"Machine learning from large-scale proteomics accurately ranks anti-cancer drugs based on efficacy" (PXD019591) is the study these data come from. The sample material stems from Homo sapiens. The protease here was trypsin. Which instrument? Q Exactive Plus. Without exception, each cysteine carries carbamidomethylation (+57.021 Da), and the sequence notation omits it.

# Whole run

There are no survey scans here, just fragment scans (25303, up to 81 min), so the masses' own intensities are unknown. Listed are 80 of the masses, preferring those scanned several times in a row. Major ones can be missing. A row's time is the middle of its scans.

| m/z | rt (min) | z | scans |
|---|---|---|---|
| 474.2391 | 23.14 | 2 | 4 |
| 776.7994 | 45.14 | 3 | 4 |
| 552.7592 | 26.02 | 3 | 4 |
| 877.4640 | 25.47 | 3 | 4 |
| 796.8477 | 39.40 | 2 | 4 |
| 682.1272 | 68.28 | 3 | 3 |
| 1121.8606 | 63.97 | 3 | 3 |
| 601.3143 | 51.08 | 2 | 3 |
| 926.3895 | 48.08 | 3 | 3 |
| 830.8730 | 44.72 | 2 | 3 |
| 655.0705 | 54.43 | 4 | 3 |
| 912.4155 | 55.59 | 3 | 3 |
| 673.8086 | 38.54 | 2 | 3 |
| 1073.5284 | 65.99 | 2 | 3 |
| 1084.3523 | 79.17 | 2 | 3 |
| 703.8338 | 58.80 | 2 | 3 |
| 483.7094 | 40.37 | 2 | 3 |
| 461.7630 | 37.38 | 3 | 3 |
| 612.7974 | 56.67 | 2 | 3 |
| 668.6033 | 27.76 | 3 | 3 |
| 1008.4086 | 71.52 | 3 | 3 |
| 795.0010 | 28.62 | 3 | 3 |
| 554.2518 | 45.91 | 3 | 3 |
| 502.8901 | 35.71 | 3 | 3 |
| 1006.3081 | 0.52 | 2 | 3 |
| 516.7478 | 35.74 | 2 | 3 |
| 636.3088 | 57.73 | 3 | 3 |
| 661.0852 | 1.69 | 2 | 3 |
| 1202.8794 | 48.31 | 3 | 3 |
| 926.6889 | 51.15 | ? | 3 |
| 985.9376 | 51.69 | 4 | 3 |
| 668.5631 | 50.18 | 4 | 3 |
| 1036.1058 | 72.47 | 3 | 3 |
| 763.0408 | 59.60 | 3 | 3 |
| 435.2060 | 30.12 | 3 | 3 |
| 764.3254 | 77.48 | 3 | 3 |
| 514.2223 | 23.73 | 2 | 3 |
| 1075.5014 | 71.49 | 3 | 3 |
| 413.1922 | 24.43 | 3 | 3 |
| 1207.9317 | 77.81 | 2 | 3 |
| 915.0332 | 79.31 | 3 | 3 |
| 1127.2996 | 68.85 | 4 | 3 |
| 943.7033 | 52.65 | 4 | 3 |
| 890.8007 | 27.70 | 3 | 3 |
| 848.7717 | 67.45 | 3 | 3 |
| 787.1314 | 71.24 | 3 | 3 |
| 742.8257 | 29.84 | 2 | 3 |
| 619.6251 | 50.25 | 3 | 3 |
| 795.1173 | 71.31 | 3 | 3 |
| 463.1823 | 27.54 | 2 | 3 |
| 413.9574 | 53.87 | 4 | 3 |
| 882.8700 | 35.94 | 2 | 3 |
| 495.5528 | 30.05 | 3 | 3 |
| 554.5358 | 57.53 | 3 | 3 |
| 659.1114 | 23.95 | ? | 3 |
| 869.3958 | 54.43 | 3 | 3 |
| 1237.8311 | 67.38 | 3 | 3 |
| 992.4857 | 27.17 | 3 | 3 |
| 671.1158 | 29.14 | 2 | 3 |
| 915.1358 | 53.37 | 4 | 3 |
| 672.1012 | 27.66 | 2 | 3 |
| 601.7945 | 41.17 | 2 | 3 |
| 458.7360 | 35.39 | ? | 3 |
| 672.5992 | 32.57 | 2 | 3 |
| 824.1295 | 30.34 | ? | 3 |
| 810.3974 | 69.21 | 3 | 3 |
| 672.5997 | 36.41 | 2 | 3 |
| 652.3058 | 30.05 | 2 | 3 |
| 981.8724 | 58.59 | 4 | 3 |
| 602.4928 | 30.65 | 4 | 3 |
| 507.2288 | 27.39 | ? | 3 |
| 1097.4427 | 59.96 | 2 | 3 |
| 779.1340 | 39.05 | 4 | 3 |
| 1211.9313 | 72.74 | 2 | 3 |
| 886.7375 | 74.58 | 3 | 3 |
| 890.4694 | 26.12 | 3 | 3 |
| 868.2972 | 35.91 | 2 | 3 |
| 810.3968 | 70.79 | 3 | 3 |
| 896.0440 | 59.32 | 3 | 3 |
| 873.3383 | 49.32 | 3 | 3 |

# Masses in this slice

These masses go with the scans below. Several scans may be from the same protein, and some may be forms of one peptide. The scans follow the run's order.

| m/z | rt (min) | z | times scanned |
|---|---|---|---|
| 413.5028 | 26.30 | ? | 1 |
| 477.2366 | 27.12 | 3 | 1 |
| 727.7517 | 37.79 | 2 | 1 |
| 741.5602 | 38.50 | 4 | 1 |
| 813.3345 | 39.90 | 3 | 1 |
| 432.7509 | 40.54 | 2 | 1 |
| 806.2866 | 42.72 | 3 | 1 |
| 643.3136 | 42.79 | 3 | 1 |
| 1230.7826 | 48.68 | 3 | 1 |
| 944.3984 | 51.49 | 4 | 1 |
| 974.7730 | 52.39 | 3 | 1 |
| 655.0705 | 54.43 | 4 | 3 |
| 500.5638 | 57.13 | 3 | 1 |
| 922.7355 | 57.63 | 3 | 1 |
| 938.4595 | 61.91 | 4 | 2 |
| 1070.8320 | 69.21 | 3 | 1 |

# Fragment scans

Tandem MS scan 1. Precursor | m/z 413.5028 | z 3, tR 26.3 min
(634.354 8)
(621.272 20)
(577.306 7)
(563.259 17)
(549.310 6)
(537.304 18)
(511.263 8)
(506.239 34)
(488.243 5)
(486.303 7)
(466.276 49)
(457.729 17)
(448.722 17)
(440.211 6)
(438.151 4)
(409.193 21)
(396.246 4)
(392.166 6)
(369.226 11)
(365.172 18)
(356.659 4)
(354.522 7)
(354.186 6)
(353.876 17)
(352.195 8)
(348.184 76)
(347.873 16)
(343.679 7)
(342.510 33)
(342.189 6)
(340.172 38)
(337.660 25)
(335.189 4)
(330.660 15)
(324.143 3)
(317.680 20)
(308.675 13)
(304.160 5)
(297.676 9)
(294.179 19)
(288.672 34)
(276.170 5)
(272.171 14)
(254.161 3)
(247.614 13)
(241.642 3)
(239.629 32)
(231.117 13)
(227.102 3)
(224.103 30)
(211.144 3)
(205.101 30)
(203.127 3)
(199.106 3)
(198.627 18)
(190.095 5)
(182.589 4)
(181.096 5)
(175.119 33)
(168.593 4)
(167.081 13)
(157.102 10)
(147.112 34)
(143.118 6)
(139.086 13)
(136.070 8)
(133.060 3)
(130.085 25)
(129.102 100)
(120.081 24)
Identified fragments:
147.112,y1
294.179,y2
537.304,y4
634.354,y5
317.680,y5++
438.151,b3
129.102,y1-H2O
130.085,y1-NH3
276.170,y2-H2O
203.127,y3-NH3++
308.675,y5-H2O++
352.195,y6-H3PO4++
340.172,b3-H3PO4
120.081,immonium F
Possible peptides:
- RS[+79.9663]NS[+79.9663]PDKFK (confidence 0.95)

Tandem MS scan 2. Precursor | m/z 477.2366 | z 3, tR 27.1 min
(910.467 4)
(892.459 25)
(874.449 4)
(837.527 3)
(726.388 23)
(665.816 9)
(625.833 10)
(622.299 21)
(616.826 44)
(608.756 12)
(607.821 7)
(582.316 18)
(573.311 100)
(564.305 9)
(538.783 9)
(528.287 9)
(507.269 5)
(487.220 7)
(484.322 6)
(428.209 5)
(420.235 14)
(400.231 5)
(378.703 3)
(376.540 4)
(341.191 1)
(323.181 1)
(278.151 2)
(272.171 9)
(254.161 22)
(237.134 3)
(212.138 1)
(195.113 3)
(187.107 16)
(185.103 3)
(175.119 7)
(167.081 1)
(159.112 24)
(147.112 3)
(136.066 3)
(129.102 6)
Identified fragments:
175.119,y1
272.171,y2
400.231,y3
528.287,y4
726.388,y6
622.299,y10++
665.816,y11++
187.107,b2
254.161,y2-H2O
892.459,y8-H3PO4
573.311,y10-H3PO4++
616.826,y11-H3PO4++
159.112,a2
323.181,SPR-H2O internal
341.191,SPR internal
Possible peptides:
- VSPRPS[+79.9663]PTQQPR (confidence 0.99)

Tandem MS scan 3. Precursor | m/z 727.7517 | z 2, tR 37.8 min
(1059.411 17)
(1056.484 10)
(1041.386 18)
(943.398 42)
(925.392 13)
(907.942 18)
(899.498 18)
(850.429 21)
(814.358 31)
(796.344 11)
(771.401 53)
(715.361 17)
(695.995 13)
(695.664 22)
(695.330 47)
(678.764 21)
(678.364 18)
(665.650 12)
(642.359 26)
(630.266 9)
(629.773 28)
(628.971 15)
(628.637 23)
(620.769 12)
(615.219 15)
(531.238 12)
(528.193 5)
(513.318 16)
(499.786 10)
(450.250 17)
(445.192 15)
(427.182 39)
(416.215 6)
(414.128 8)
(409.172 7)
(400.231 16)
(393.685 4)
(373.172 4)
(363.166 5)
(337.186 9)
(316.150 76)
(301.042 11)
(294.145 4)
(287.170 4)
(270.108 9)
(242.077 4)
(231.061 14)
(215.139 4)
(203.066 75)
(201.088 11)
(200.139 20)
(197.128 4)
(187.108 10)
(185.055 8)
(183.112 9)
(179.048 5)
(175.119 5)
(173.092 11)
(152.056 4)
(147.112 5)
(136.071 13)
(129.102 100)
Identified fragments:
301.042,y2
414.128,y3
200.139,b2
287.170,b3
416.215,b4
531.238,b5
1041.386,b9
203.066,y2-H3PO4
316.150,y3-H3PO4
445.192,y4-H3PO4
183.112,b2-NH3
814.358,b8-H3PO4
943.398,b9-H3PO4
1056.484,b10-H3PO4
678.764,precursor-H3PO4++
Possible peptides:
- AKSEDS[+79.9663]DVELS[+79.9663]D (confidence 0.99)

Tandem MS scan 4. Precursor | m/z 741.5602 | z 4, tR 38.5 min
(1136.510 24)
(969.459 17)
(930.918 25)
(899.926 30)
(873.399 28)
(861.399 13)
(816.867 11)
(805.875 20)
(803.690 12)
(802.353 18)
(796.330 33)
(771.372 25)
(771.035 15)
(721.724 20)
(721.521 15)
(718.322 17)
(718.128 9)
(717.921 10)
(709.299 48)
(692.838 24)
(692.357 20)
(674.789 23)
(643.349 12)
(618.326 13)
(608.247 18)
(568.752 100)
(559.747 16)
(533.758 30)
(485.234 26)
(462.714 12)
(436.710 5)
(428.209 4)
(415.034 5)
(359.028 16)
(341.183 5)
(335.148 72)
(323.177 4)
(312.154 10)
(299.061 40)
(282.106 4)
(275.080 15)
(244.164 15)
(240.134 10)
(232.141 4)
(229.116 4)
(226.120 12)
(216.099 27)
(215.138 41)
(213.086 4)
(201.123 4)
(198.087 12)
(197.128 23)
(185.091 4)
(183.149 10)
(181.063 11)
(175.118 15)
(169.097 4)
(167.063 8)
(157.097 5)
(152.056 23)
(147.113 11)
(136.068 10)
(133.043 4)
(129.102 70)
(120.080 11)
Identified fragments:
175.118,y1
335.148,y2
608.247,y5
709.299,y6
796.330,y7
462.714,y8++
1136.510,y10
568.752,y10++
674.789,y12++
718.322,y13++
559.747,y10-H2O++
816.867,y15-H3PO4++
873.399,y16-H3PO4++
930.918,y17-H3PO4++
312.154,b3-H2O
215.138,a2
157.097,SP-CO internal
185.091,SP internal
198.087,SQ-H2O internal
201.123,LS internal
213.086,PD internal
216.099,SQ internal
275.080,CN internal
341.183,PDK internal
133.043,immonium C(cam)
Possible peptides:
- ELSQCNCIDLS[+79.9663]KSPDPDKSTGTDCR (confidence 0.60)
- ELSQCNCIDLSKS[+79.9663]PDPDKSTGTDCR (confidence 0.35)
The site of the modification is ambiguous.

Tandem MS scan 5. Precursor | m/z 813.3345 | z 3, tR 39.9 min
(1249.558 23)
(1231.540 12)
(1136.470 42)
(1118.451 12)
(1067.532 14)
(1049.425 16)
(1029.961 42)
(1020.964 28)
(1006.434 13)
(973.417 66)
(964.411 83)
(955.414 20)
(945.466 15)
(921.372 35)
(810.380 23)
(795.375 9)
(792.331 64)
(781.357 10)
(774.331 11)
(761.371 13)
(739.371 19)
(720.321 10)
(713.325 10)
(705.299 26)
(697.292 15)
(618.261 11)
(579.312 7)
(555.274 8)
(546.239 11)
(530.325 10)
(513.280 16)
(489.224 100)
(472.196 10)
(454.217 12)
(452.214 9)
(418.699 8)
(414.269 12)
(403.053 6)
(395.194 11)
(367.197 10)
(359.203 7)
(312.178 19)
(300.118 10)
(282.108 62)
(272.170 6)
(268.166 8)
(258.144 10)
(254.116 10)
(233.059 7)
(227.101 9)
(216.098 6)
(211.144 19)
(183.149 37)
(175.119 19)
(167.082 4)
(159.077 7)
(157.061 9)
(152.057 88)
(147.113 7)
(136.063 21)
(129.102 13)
Identified fragments:
175.119,y1
489.224,y4
618.261,y5
705.299,y6
792.331,y7
921.372,y8
1049.425,y9
1136.470,y10
1249.558,y11
973.417,y18++
1029.961,y19++
472.196,y4-NH3
1118.451,y10-H2O
1231.540,y11-H2O
720.321,y13-H2O++
964.411,y18-H2O++
1020.964,y19-H2O++
282.108,b3-H3PO4
395.194,b4-H3PO4
452.214,b5-H3PO4
546.239,b11-H3PO4++
183.149,PL-CO internal
211.144,PL internal
216.098,SQ internal
227.101,EP internal
258.144,LGS internal
268.166,PLG internal
Possible peptides:
- S[+79.9663]DPLGSTQDHALSQESSEPGCR (confidence 0.80)
- SDPLGS[+79.9663]TQDHALSQESSEPGCR (confidence 0.10)
- SDPLGST[+79.9663]QDHALSQESSEPGCR (confidence 0.05)
The site of the modification is ambiguous.

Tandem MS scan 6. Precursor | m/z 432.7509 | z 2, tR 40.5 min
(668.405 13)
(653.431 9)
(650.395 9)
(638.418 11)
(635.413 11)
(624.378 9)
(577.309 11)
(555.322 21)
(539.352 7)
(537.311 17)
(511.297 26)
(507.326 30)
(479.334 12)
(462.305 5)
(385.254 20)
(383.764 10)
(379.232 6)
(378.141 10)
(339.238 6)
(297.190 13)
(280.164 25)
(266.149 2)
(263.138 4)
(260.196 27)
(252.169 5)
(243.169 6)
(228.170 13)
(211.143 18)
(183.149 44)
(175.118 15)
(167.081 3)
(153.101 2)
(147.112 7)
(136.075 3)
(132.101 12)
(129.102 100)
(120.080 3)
Identified fragments: no assignments
Possible peptides: no peptide assigned

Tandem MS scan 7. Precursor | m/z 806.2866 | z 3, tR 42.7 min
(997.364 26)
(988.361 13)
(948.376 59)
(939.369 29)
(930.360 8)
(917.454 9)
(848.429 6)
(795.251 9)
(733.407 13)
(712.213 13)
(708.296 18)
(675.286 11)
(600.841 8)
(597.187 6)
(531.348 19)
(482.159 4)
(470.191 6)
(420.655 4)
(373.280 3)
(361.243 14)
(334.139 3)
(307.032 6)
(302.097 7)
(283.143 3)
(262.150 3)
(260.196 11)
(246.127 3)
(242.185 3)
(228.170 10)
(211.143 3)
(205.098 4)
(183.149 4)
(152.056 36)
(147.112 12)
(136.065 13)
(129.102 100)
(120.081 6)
Identified fragments:
147.112,y1
260.196,y2
361.243,y3
531.348,y5
733.407,y7
848.429,y8
228.170,b2
939.369,b9
470.191,b9++
129.102,y1-H2O
242.185,y2-H2O
917.454,y9-H3PO4
211.143,b2-NH3
Possible peptides:
- VKGGDDHDDT[+79.9663]S[+79.9663]DS[+79.9663]DSDGLTLK (confidence 0.85)

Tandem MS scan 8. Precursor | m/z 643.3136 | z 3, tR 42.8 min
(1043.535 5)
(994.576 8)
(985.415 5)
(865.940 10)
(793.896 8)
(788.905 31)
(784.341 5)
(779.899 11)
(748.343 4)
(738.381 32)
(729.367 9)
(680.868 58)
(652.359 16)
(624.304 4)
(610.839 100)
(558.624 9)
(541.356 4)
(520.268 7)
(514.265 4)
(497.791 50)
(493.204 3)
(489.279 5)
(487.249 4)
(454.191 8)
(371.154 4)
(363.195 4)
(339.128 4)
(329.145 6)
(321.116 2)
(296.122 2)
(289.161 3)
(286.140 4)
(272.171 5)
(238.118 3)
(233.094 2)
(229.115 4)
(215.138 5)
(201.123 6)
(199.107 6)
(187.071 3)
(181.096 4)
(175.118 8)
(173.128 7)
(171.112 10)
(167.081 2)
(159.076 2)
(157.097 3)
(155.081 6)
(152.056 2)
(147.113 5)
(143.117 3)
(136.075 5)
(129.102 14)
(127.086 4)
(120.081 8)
Identified fragments:
175.118,y1
272.171,y2
541.356,y4
994.576,y8
497.791,y8++
610.839,y10++
157.097,b2
489.279,y8-NH3++
652.359,y11-H3PO4++
680.868,y12-H3PO4++
738.381,y13-H3PO4++
788.905,y14-H3PO4++
865.940,y16-H3PO4++
779.899,b15-H3PO4++
129.102,a2
127.086,GP-CO internal
155.081,GP internal
171.112,PT-CO internal
181.096,PT-H2O internal
199.107,PT internal
201.123,VE-CO internal
229.115,VE internal
371.154,GPTD internal
Possible peptides:
- VGPTDGT[+79.9663]PEPQVELRPR (confidence 0.99)

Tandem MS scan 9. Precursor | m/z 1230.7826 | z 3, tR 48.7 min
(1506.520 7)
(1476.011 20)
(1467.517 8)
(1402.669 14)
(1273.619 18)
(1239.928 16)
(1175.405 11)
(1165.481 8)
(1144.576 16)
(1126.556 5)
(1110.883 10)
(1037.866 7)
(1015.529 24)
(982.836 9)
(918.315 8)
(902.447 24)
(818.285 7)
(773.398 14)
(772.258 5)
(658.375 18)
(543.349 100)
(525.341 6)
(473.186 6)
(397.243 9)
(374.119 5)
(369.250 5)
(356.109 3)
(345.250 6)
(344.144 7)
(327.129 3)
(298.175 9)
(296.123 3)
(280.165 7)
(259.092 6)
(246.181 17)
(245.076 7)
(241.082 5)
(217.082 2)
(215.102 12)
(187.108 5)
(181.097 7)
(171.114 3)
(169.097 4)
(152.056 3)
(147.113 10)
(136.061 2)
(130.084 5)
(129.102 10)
Identified fragments:
147.113,y1
246.181,y2
345.250,y3
543.349,y5
658.375,y6
773.398,y7
902.447,y8
1015.529,y9
1144.576,y10
1273.619,y11
1402.669,y12
215.102,b2
344.144,b3
473.186,b4
129.102,y1-H2O
130.084,y1-NH3
525.341,y5-H2O
1126.556,y10-H2O
772.258,b7-H3PO4
1506.520,b13-H3PO4
818.285,b14-H3PO4++
187.108,a2
217.082,ES internal
241.082,EE-H2O internal
245.076,DE internal
259.092,EE internal
280.165,PTV-H2O internal
298.175,PTV internal
356.109,DEE-H2O internal
374.119,DEE internal
397.243,PTVV internal
Possible peptides:
- VDEEDS[+79.9663]DEESHHDEMS[+79.9663]EQEEELEDDPTVVK (confidence 0.65)
- VDEEDSDEES[+79.9663]HHDEMS[+79.9663]EQEEELEDDPTVVK (confidence 0.30)
The site of the modification is ambiguous.

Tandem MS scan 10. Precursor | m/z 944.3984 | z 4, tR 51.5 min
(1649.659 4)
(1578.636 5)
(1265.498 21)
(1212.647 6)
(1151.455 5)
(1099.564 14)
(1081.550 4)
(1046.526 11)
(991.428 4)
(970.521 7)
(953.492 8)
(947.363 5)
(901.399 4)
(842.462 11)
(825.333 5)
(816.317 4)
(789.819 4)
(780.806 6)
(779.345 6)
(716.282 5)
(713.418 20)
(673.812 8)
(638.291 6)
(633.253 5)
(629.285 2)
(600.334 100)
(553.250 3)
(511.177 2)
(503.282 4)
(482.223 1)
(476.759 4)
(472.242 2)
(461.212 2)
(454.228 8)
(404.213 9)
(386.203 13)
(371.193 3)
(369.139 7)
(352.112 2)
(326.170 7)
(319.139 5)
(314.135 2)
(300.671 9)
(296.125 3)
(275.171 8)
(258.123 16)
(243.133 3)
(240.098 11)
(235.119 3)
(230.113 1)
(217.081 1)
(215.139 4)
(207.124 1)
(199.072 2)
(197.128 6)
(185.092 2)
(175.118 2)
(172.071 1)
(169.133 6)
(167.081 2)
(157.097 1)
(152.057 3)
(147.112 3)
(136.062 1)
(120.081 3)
Identified fragments:
147.112,y1
275.171,y2
404.213,y3
503.282,y4
600.334,y5
300.671,y5++
713.418,y6
842.462,y7
970.521,y8
1099.564,y9
1212.647,y10
172.071,b2
319.139,b3
553.250,b5
779.345,b7
991.428,b9
1151.455,b10
1265.498,b11
633.253,b11++
1578.636,b14
789.819,b14++
1649.659,b15
825.333,b15++
386.203,y3-H2O
953.492,y8-NH3
476.759,y8-H2O++
1081.550,y9-H2O
716.282,b13-H2O++
780.806,b14-H2O++
157.097,PS-CO internal
167.081,PS-H2O internal
169.133,PV-CO internal
185.092,PS internal
197.128,PV internal
199.072,SE-H2O internal
207.124,PH-CO internal
215.139,EI-CO internal
217.081,SE internal
235.119,PH internal
243.133,EI internal
296.125,PSE-H2O internal
314.135,PSE internal
326.170,PVE internal
371.193,IEQ internal
454.228,PVEQ internal
461.212,PHPE internal
120.081,immonium F
Possible peptides:
- NGFPHPEPDCNPSEAAS[+79.9663]EESNSEIEQEIPVEQK (confidence 0.35)
- NGFPHPEPDCNPSEAASEES[+79.9663]NSEIEQEIPVEQK (confidence 0.35)
- NGFPHPEPDCNPSEAASEESNS[+79.9663]EIEQEIPVEQK (confidence 0.25)
The site of the modification is ambiguous.

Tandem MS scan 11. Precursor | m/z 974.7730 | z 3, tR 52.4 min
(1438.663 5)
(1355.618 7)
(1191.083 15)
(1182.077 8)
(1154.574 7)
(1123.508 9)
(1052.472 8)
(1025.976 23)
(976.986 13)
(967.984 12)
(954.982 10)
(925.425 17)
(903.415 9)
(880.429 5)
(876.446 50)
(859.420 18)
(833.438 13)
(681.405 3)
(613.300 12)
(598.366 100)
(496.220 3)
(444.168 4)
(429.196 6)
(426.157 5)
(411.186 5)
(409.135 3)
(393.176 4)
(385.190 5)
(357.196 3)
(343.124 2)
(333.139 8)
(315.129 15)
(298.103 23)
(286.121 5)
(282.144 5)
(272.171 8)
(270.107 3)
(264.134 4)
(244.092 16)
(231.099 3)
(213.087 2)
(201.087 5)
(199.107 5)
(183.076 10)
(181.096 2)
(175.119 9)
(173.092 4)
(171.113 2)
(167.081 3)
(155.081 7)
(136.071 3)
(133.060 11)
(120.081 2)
Identified fragments:
175.119,y1
598.366,y5
880.429,y7
1052.472,y9
1123.508,y10
1438.663,y13
1025.976,y19++
201.087,b2
444.168,b4
681.405,y6-H3PO4
1154.574,y11-H3PO4
976.986,y19-H3PO4++
1191.083,y23-H3PO4++
183.076,b2-H2O
298.103,b3-H2O
426.157,b4-H2O
173.092,a2
155.081,PG internal
171.113,PT-CO internal
181.096,PT-H2O internal
199.107,PT internal
213.087,TE-H2O internal
231.099,TE internal
244.092,DQ internal
286.121,PGM internal
315.129,ADQ internal
385.190,PGMV internal
429.196,PTTE internal
613.300,PGMVLD internal
Possible peptides:
- EADQPTTEPGMVLDSVEAGDTT[+79.9663]PPTKR (confidence 0.85)
- EADQPTTEPGMVLDSVEAGDT[+79.9663]TPPTKR (confidence 0.05)
The site of the modification is ambiguous.

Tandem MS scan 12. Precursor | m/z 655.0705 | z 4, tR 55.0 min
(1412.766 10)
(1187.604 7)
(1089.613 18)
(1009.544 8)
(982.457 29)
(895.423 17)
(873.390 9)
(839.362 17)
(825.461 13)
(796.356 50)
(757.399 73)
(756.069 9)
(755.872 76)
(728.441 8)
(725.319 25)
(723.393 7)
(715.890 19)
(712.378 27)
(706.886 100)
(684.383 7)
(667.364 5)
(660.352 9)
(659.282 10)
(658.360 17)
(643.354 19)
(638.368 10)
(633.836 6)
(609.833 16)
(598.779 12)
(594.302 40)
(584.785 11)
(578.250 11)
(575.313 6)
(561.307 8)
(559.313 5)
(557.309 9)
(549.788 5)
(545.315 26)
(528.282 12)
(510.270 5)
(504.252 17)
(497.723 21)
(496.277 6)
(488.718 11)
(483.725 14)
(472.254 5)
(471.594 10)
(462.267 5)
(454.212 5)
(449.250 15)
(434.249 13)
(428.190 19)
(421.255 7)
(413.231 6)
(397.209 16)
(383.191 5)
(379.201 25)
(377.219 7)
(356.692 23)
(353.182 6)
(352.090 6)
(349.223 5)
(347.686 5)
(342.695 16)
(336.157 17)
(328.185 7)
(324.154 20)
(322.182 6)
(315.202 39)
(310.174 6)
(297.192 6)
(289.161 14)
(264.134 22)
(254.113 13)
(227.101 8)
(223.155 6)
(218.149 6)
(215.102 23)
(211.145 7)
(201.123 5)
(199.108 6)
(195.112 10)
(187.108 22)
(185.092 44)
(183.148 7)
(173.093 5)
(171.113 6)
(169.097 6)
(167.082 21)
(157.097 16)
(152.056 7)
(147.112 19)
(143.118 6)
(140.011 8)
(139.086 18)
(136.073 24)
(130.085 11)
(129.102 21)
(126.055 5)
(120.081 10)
Identified fragments:
147.112,y1
218.149,y2
315.202,y3
462.267,y4
1187.604,y10
594.302,y10++
755.872,y13++
504.252,y13+++
756.069,y20+++
185.092,b2
352.090,b3
659.282,b6
497.723,b9++
129.102,y1-H2O
130.085,y1-NH3
201.123,y2-NH3
297.192,y3-H2O
1089.613,y10-H3PO4
545.315,y10-H3PO4++
609.833,y11-H3PO4++
1412.766,y13-H3PO4
706.886,y13-H3PO4++
167.082,b2-H2O
254.113,b3-H3PO4
561.307,b6-H3PO4
658.360,b7-H3PO4
839.362,b8-H2O
488.718,b9-H2O++
1009.544,b10-H3PO4
157.097,a2
169.097,PA internal
171.113,PT-CO internal
183.148,PL-CO internal
195.112,PP internal
199.108,PT internal
211.145,PL internal
227.101,PE internal
324.154,PPE internal
449.250,LPTH internal
510.270,PPFPA internal
643.354,PPLPTH internal
120.081,immonium F
Possible peptides:
- SPS[+79.9663]PPLPTHIPPEPPRT[+79.9663]PPFPAK (confidence 0.70)
- S[+79.9663]PSPPLPTHIPPEPPRT[+79.9663]PPFPAK (confidence 0.20)
- SPSPPLPT[+79.9663]HIPPEPPRT[+79.9663]PPFPAK (confidence 0.10)
The site of the modification is ambiguous.

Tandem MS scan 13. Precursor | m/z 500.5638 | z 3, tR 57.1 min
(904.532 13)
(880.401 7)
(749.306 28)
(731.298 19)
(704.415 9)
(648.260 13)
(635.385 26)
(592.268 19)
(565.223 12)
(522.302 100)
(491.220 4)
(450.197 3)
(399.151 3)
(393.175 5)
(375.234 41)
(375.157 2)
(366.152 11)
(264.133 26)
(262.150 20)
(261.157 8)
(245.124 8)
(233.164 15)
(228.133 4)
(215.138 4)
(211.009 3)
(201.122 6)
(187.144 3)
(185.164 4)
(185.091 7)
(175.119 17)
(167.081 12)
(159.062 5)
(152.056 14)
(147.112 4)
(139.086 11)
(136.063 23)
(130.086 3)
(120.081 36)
Identified fragments:
175.119,y1
262.150,y2
375.234,y3
522.302,y4
635.385,y5
245.124,y2-NH3
167.081,b2-H3PO4
264.133,b3-H3PO4
393.175,b4-H3PO4
450.197,b5-H3PO4
565.223,b6-H3PO4
880.401,b9-H3PO4
187.144,TL-CO internal
201.122,LS internal
215.138,TL internal
233.164,LF-CO internal
261.157,LF internal
399.151,PEGD internal
120.081,immonium F
Possible peptides:
- S[+79.9663]PPEGDTTLFLSR (confidence 0.98)

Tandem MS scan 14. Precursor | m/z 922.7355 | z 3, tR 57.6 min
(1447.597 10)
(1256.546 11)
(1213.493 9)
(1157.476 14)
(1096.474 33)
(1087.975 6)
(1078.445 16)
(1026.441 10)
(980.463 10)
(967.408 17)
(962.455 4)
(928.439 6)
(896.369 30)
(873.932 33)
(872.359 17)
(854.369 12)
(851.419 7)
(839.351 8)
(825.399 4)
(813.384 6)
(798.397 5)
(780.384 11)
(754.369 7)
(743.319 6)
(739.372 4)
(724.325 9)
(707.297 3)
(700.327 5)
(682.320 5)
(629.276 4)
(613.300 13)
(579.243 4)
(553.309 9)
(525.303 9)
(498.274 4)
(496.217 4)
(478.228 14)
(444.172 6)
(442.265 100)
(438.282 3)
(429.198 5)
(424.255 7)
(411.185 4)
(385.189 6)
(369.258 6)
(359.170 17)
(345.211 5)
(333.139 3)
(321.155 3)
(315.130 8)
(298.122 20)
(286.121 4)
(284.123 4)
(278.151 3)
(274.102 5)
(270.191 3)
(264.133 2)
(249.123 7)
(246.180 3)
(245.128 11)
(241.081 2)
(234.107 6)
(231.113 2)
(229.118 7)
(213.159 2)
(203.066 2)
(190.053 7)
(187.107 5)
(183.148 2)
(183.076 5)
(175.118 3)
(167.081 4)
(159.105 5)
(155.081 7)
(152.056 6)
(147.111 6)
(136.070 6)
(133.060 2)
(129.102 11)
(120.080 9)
Against scan 11, this peptide measures about 156.11 Da lighter. Shared peaks include scan 11's b4. Shifted by that mass: that scan's y5 to 442.265 (y4 here), y7 to 724.325 (y6 here), y9 to 896.369 (y8 here), y10 to 967.408 (y9 here).
Identified fragments:
147.111,y1
345.211,y3
442.265,y4
724.325,y6
839.351,y7
896.369,y8
967.408,y9
444.172,b4
743.319,b7
872.359,b8
1026.441,b10
1157.476,b11
1256.546,b12
129.102,y1-H2O
424.255,y4-H2O
525.303,y5-H3PO4
707.297,y6-NH3
798.397,y8-H3PO4
1078.445,y10-H2O
183.076,b2-H2O
155.081,PG internal
187.107,SV internal
203.066,DS internal
213.159,VL internal
229.118,LD internal
274.102,GDT internal
284.123,EPG internal
286.121,PGM internal
315.130,ADQ internal
385.189,PGMV internal
429.198,PTTE internal
498.274,PGMVL internal
613.300,PGMVLD internal
Possible peptides:
- EADQPTTEPGMVLDSVEAGDTT[+79.9663]PPTK (confidence 0.95)

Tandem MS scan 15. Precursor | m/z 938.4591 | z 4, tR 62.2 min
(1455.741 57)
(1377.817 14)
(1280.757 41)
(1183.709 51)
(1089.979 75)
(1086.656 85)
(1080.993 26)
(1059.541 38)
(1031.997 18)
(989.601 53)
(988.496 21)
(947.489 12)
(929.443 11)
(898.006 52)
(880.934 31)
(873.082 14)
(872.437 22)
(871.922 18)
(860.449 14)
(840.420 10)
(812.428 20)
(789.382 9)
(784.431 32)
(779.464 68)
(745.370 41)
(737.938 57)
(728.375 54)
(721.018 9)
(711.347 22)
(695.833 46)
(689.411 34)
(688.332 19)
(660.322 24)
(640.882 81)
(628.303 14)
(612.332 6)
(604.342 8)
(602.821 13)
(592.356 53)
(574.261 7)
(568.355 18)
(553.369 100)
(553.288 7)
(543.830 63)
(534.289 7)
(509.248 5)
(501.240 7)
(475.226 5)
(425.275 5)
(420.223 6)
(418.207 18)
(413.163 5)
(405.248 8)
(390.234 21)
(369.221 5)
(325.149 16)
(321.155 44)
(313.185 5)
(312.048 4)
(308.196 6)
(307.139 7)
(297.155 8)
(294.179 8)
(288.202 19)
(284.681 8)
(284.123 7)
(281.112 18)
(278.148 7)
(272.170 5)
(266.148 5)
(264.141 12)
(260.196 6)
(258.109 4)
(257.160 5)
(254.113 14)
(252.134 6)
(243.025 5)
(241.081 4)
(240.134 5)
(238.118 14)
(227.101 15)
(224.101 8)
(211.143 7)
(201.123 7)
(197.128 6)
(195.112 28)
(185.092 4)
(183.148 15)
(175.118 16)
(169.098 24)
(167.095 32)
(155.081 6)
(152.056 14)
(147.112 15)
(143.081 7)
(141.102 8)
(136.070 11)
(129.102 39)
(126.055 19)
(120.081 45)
Identified fragments:
147.112,y1
260.196,y2
553.369,y5
779.464,y7
390.234,y7++
989.601,y9
1086.656,y10
543.830,y10++
1183.709,y11
592.356,y11++
1280.757,y12
640.882,y12++
1377.817,y13
689.411,y13++
737.938,y14++
313.185,b3
604.342,b5
272.170,b7+++
129.102,y1-H2O
812.428,y15-H2O++
898.006,y18-H3PO4++
252.134,PPG internal
258.109,ADA internal
294.179,PPV internal
308.196,PPL internal
405.248,PPPL internal
534.289,PPLPE internal
Possible peptides:
- KPSKYPLCSADAAVSTT[+79.9663]PPGS[+79.9663]PPPPPPLPEPPVLK at M+1 (confidence 0.30)
- KPSKYPLCSADAAVS[+79.9663]TTPPGS[+79.9663]PPPPPPLPEPPVLK at M+1 (confidence 0.20)
- KPSKYPLCS[+79.9663]ADAAVSTTPPGS[+79.9663]PPPPPPLPEPPVLK at M+1 (confidence 0.15)
- KPSKYPLCSADAAVST[+79.9663]TPPGS[+79.9663]PPPPPPLPEPPVLK at M+1 (confidence 0.05)
The site of the modification is ambiguous.

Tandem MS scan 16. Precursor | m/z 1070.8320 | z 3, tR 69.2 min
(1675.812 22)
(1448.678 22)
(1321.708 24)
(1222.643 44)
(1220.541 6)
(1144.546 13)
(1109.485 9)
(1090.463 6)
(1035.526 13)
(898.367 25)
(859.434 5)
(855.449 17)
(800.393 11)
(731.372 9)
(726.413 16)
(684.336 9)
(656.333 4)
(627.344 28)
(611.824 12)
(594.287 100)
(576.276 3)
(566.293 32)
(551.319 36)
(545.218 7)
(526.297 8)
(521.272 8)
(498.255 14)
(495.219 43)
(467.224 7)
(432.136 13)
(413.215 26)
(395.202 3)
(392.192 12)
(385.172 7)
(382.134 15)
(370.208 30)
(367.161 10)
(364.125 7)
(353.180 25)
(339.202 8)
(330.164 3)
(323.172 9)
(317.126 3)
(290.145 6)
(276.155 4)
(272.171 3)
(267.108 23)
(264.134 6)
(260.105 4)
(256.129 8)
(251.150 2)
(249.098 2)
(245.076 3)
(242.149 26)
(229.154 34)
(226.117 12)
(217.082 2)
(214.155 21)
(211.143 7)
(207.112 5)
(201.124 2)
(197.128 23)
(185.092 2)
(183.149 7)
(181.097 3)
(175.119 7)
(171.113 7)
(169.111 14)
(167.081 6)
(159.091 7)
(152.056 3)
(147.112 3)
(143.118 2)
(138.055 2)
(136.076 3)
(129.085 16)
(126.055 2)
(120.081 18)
Identified fragments:
147.112,y1
276.155,y2
413.215,y3
207.112,y3++
526.297,y4
627.344,y5
726.413,y6
855.449,y7
242.149,b2
370.208,b3
1220.541,b10
395.202,y3-H2O
1222.643,y11-H3PO4
611.824,y11-H3PO4++
1321.708,y12-H3PO4
353.180,b3-NH3
521.272,b5-NH3
1035.526,b9-H3PO4
214.155,a2
330.164,EVT internal
339.202,LQP internal
159.091,immonium W
Possible peptides:
- QLQPAS[+79.9663]ELWSSDGAAGLVGS[+79.9663]LQEVTIHEK (confidence 0.55)
- QLQPASELWSS[+79.9663]DGAAGLVGS[+79.9663]LQEVTIHEK (confidence 0.20)
- QLQPASELWS[+79.9663]SDGAAGLVGS[+79.9663]LQEVTIHEK (confidence 0.15)
The site of the modification is ambiguous.

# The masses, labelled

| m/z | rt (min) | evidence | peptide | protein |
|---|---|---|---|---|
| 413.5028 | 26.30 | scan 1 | RS[+79.9663]NS[+79.9663]PDKFK | CCDC6 |
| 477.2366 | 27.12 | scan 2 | VSPRPS[+79.9663]PTQQPR | TMIGD2 |
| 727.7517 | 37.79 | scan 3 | AKSEDS[+79.9663]DVELS[+79.9663]D | ZMYM4 |
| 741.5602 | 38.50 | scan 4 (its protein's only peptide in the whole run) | ELSQCNCIDLS[+79.9663]KSPDPDKSTGTDCR (site uncertain) | TUT4 (rests on one peptide) |
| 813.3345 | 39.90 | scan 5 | S[+79.9663]DPLGSTQDHALSQESSEPGCR (site uncertain) | ZMYM4 |
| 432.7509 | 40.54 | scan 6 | no label | - |
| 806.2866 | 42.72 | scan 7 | VKGGDDHDDT[+79.9663]S[+79.9663]DS[+79.9663]DSDGLTLK | DIDO1 |
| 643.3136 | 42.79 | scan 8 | VGPTDGT[+79.9663]PEPQVELRPR | PIEZO1 |
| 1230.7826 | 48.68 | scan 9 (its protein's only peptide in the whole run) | VDEEDS[+79.9663]DEESHHDEMS[+79.9663]EQEEELEDDPTVVK (site uncertain) | MTRES1 (rests on one peptide) |
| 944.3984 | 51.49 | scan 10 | NGFPHPEPDCNPSEAAS[+79.9663]EESNSEIEQEIPVEQK (site uncertain) | DDX21 |
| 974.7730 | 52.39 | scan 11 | EADQPTTEPGMVLDSVEAGDTT[+79.9663]PPTKR (site uncertain) | PHACTR4 |
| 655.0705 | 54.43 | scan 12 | SPS[+79.9663]PPLPTHIPPEPPRT[+79.9663]PPFPAK (site uncertain) | PHACTR4 |
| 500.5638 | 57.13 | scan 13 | S[+79.9663]PPEGDTTLFLSR | DIDO1 |
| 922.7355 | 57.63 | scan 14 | EADQPTTEPGMVLDSVEAGDTT[+79.9663]PPTK | PHACTR4 |
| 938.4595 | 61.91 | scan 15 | KPSKYPLCSADAAVSTT[+79.9663]PPGS[+79.9663]PPPPPPLPEPPVLK at M+1 (only a guess) | DIDO1, if the peptide is right |
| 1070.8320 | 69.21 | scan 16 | QLQPAS[+79.9663]ELWSSDGAAGLVGS[+79.9663]LQEVTIHEK (site uncertain) | ANAPC1 |

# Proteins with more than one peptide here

- Scans 3 and 5: 2 peptides of Zinc finger MYM-type protein 4 (ZMYM4, Q5VZL5). These scans cover residues 1244-1265 and 1537-1548 of its 1548 residues.
- Scans 7 and 13: 2 peptides of Death-inducer obliterator 1 (DIDO1, Q9BTC0). These scans cover residues 142-162 and 1040-1052 of its 2240 residues. Scan 15 may belong here too.
- Scans 11, 12 and 14: 3 peptides of Phosphatase and actin regulator 4 (PHACTR4, Q8IZ21). These scans cover residues 7-33 and 342-364 of its 702 residues.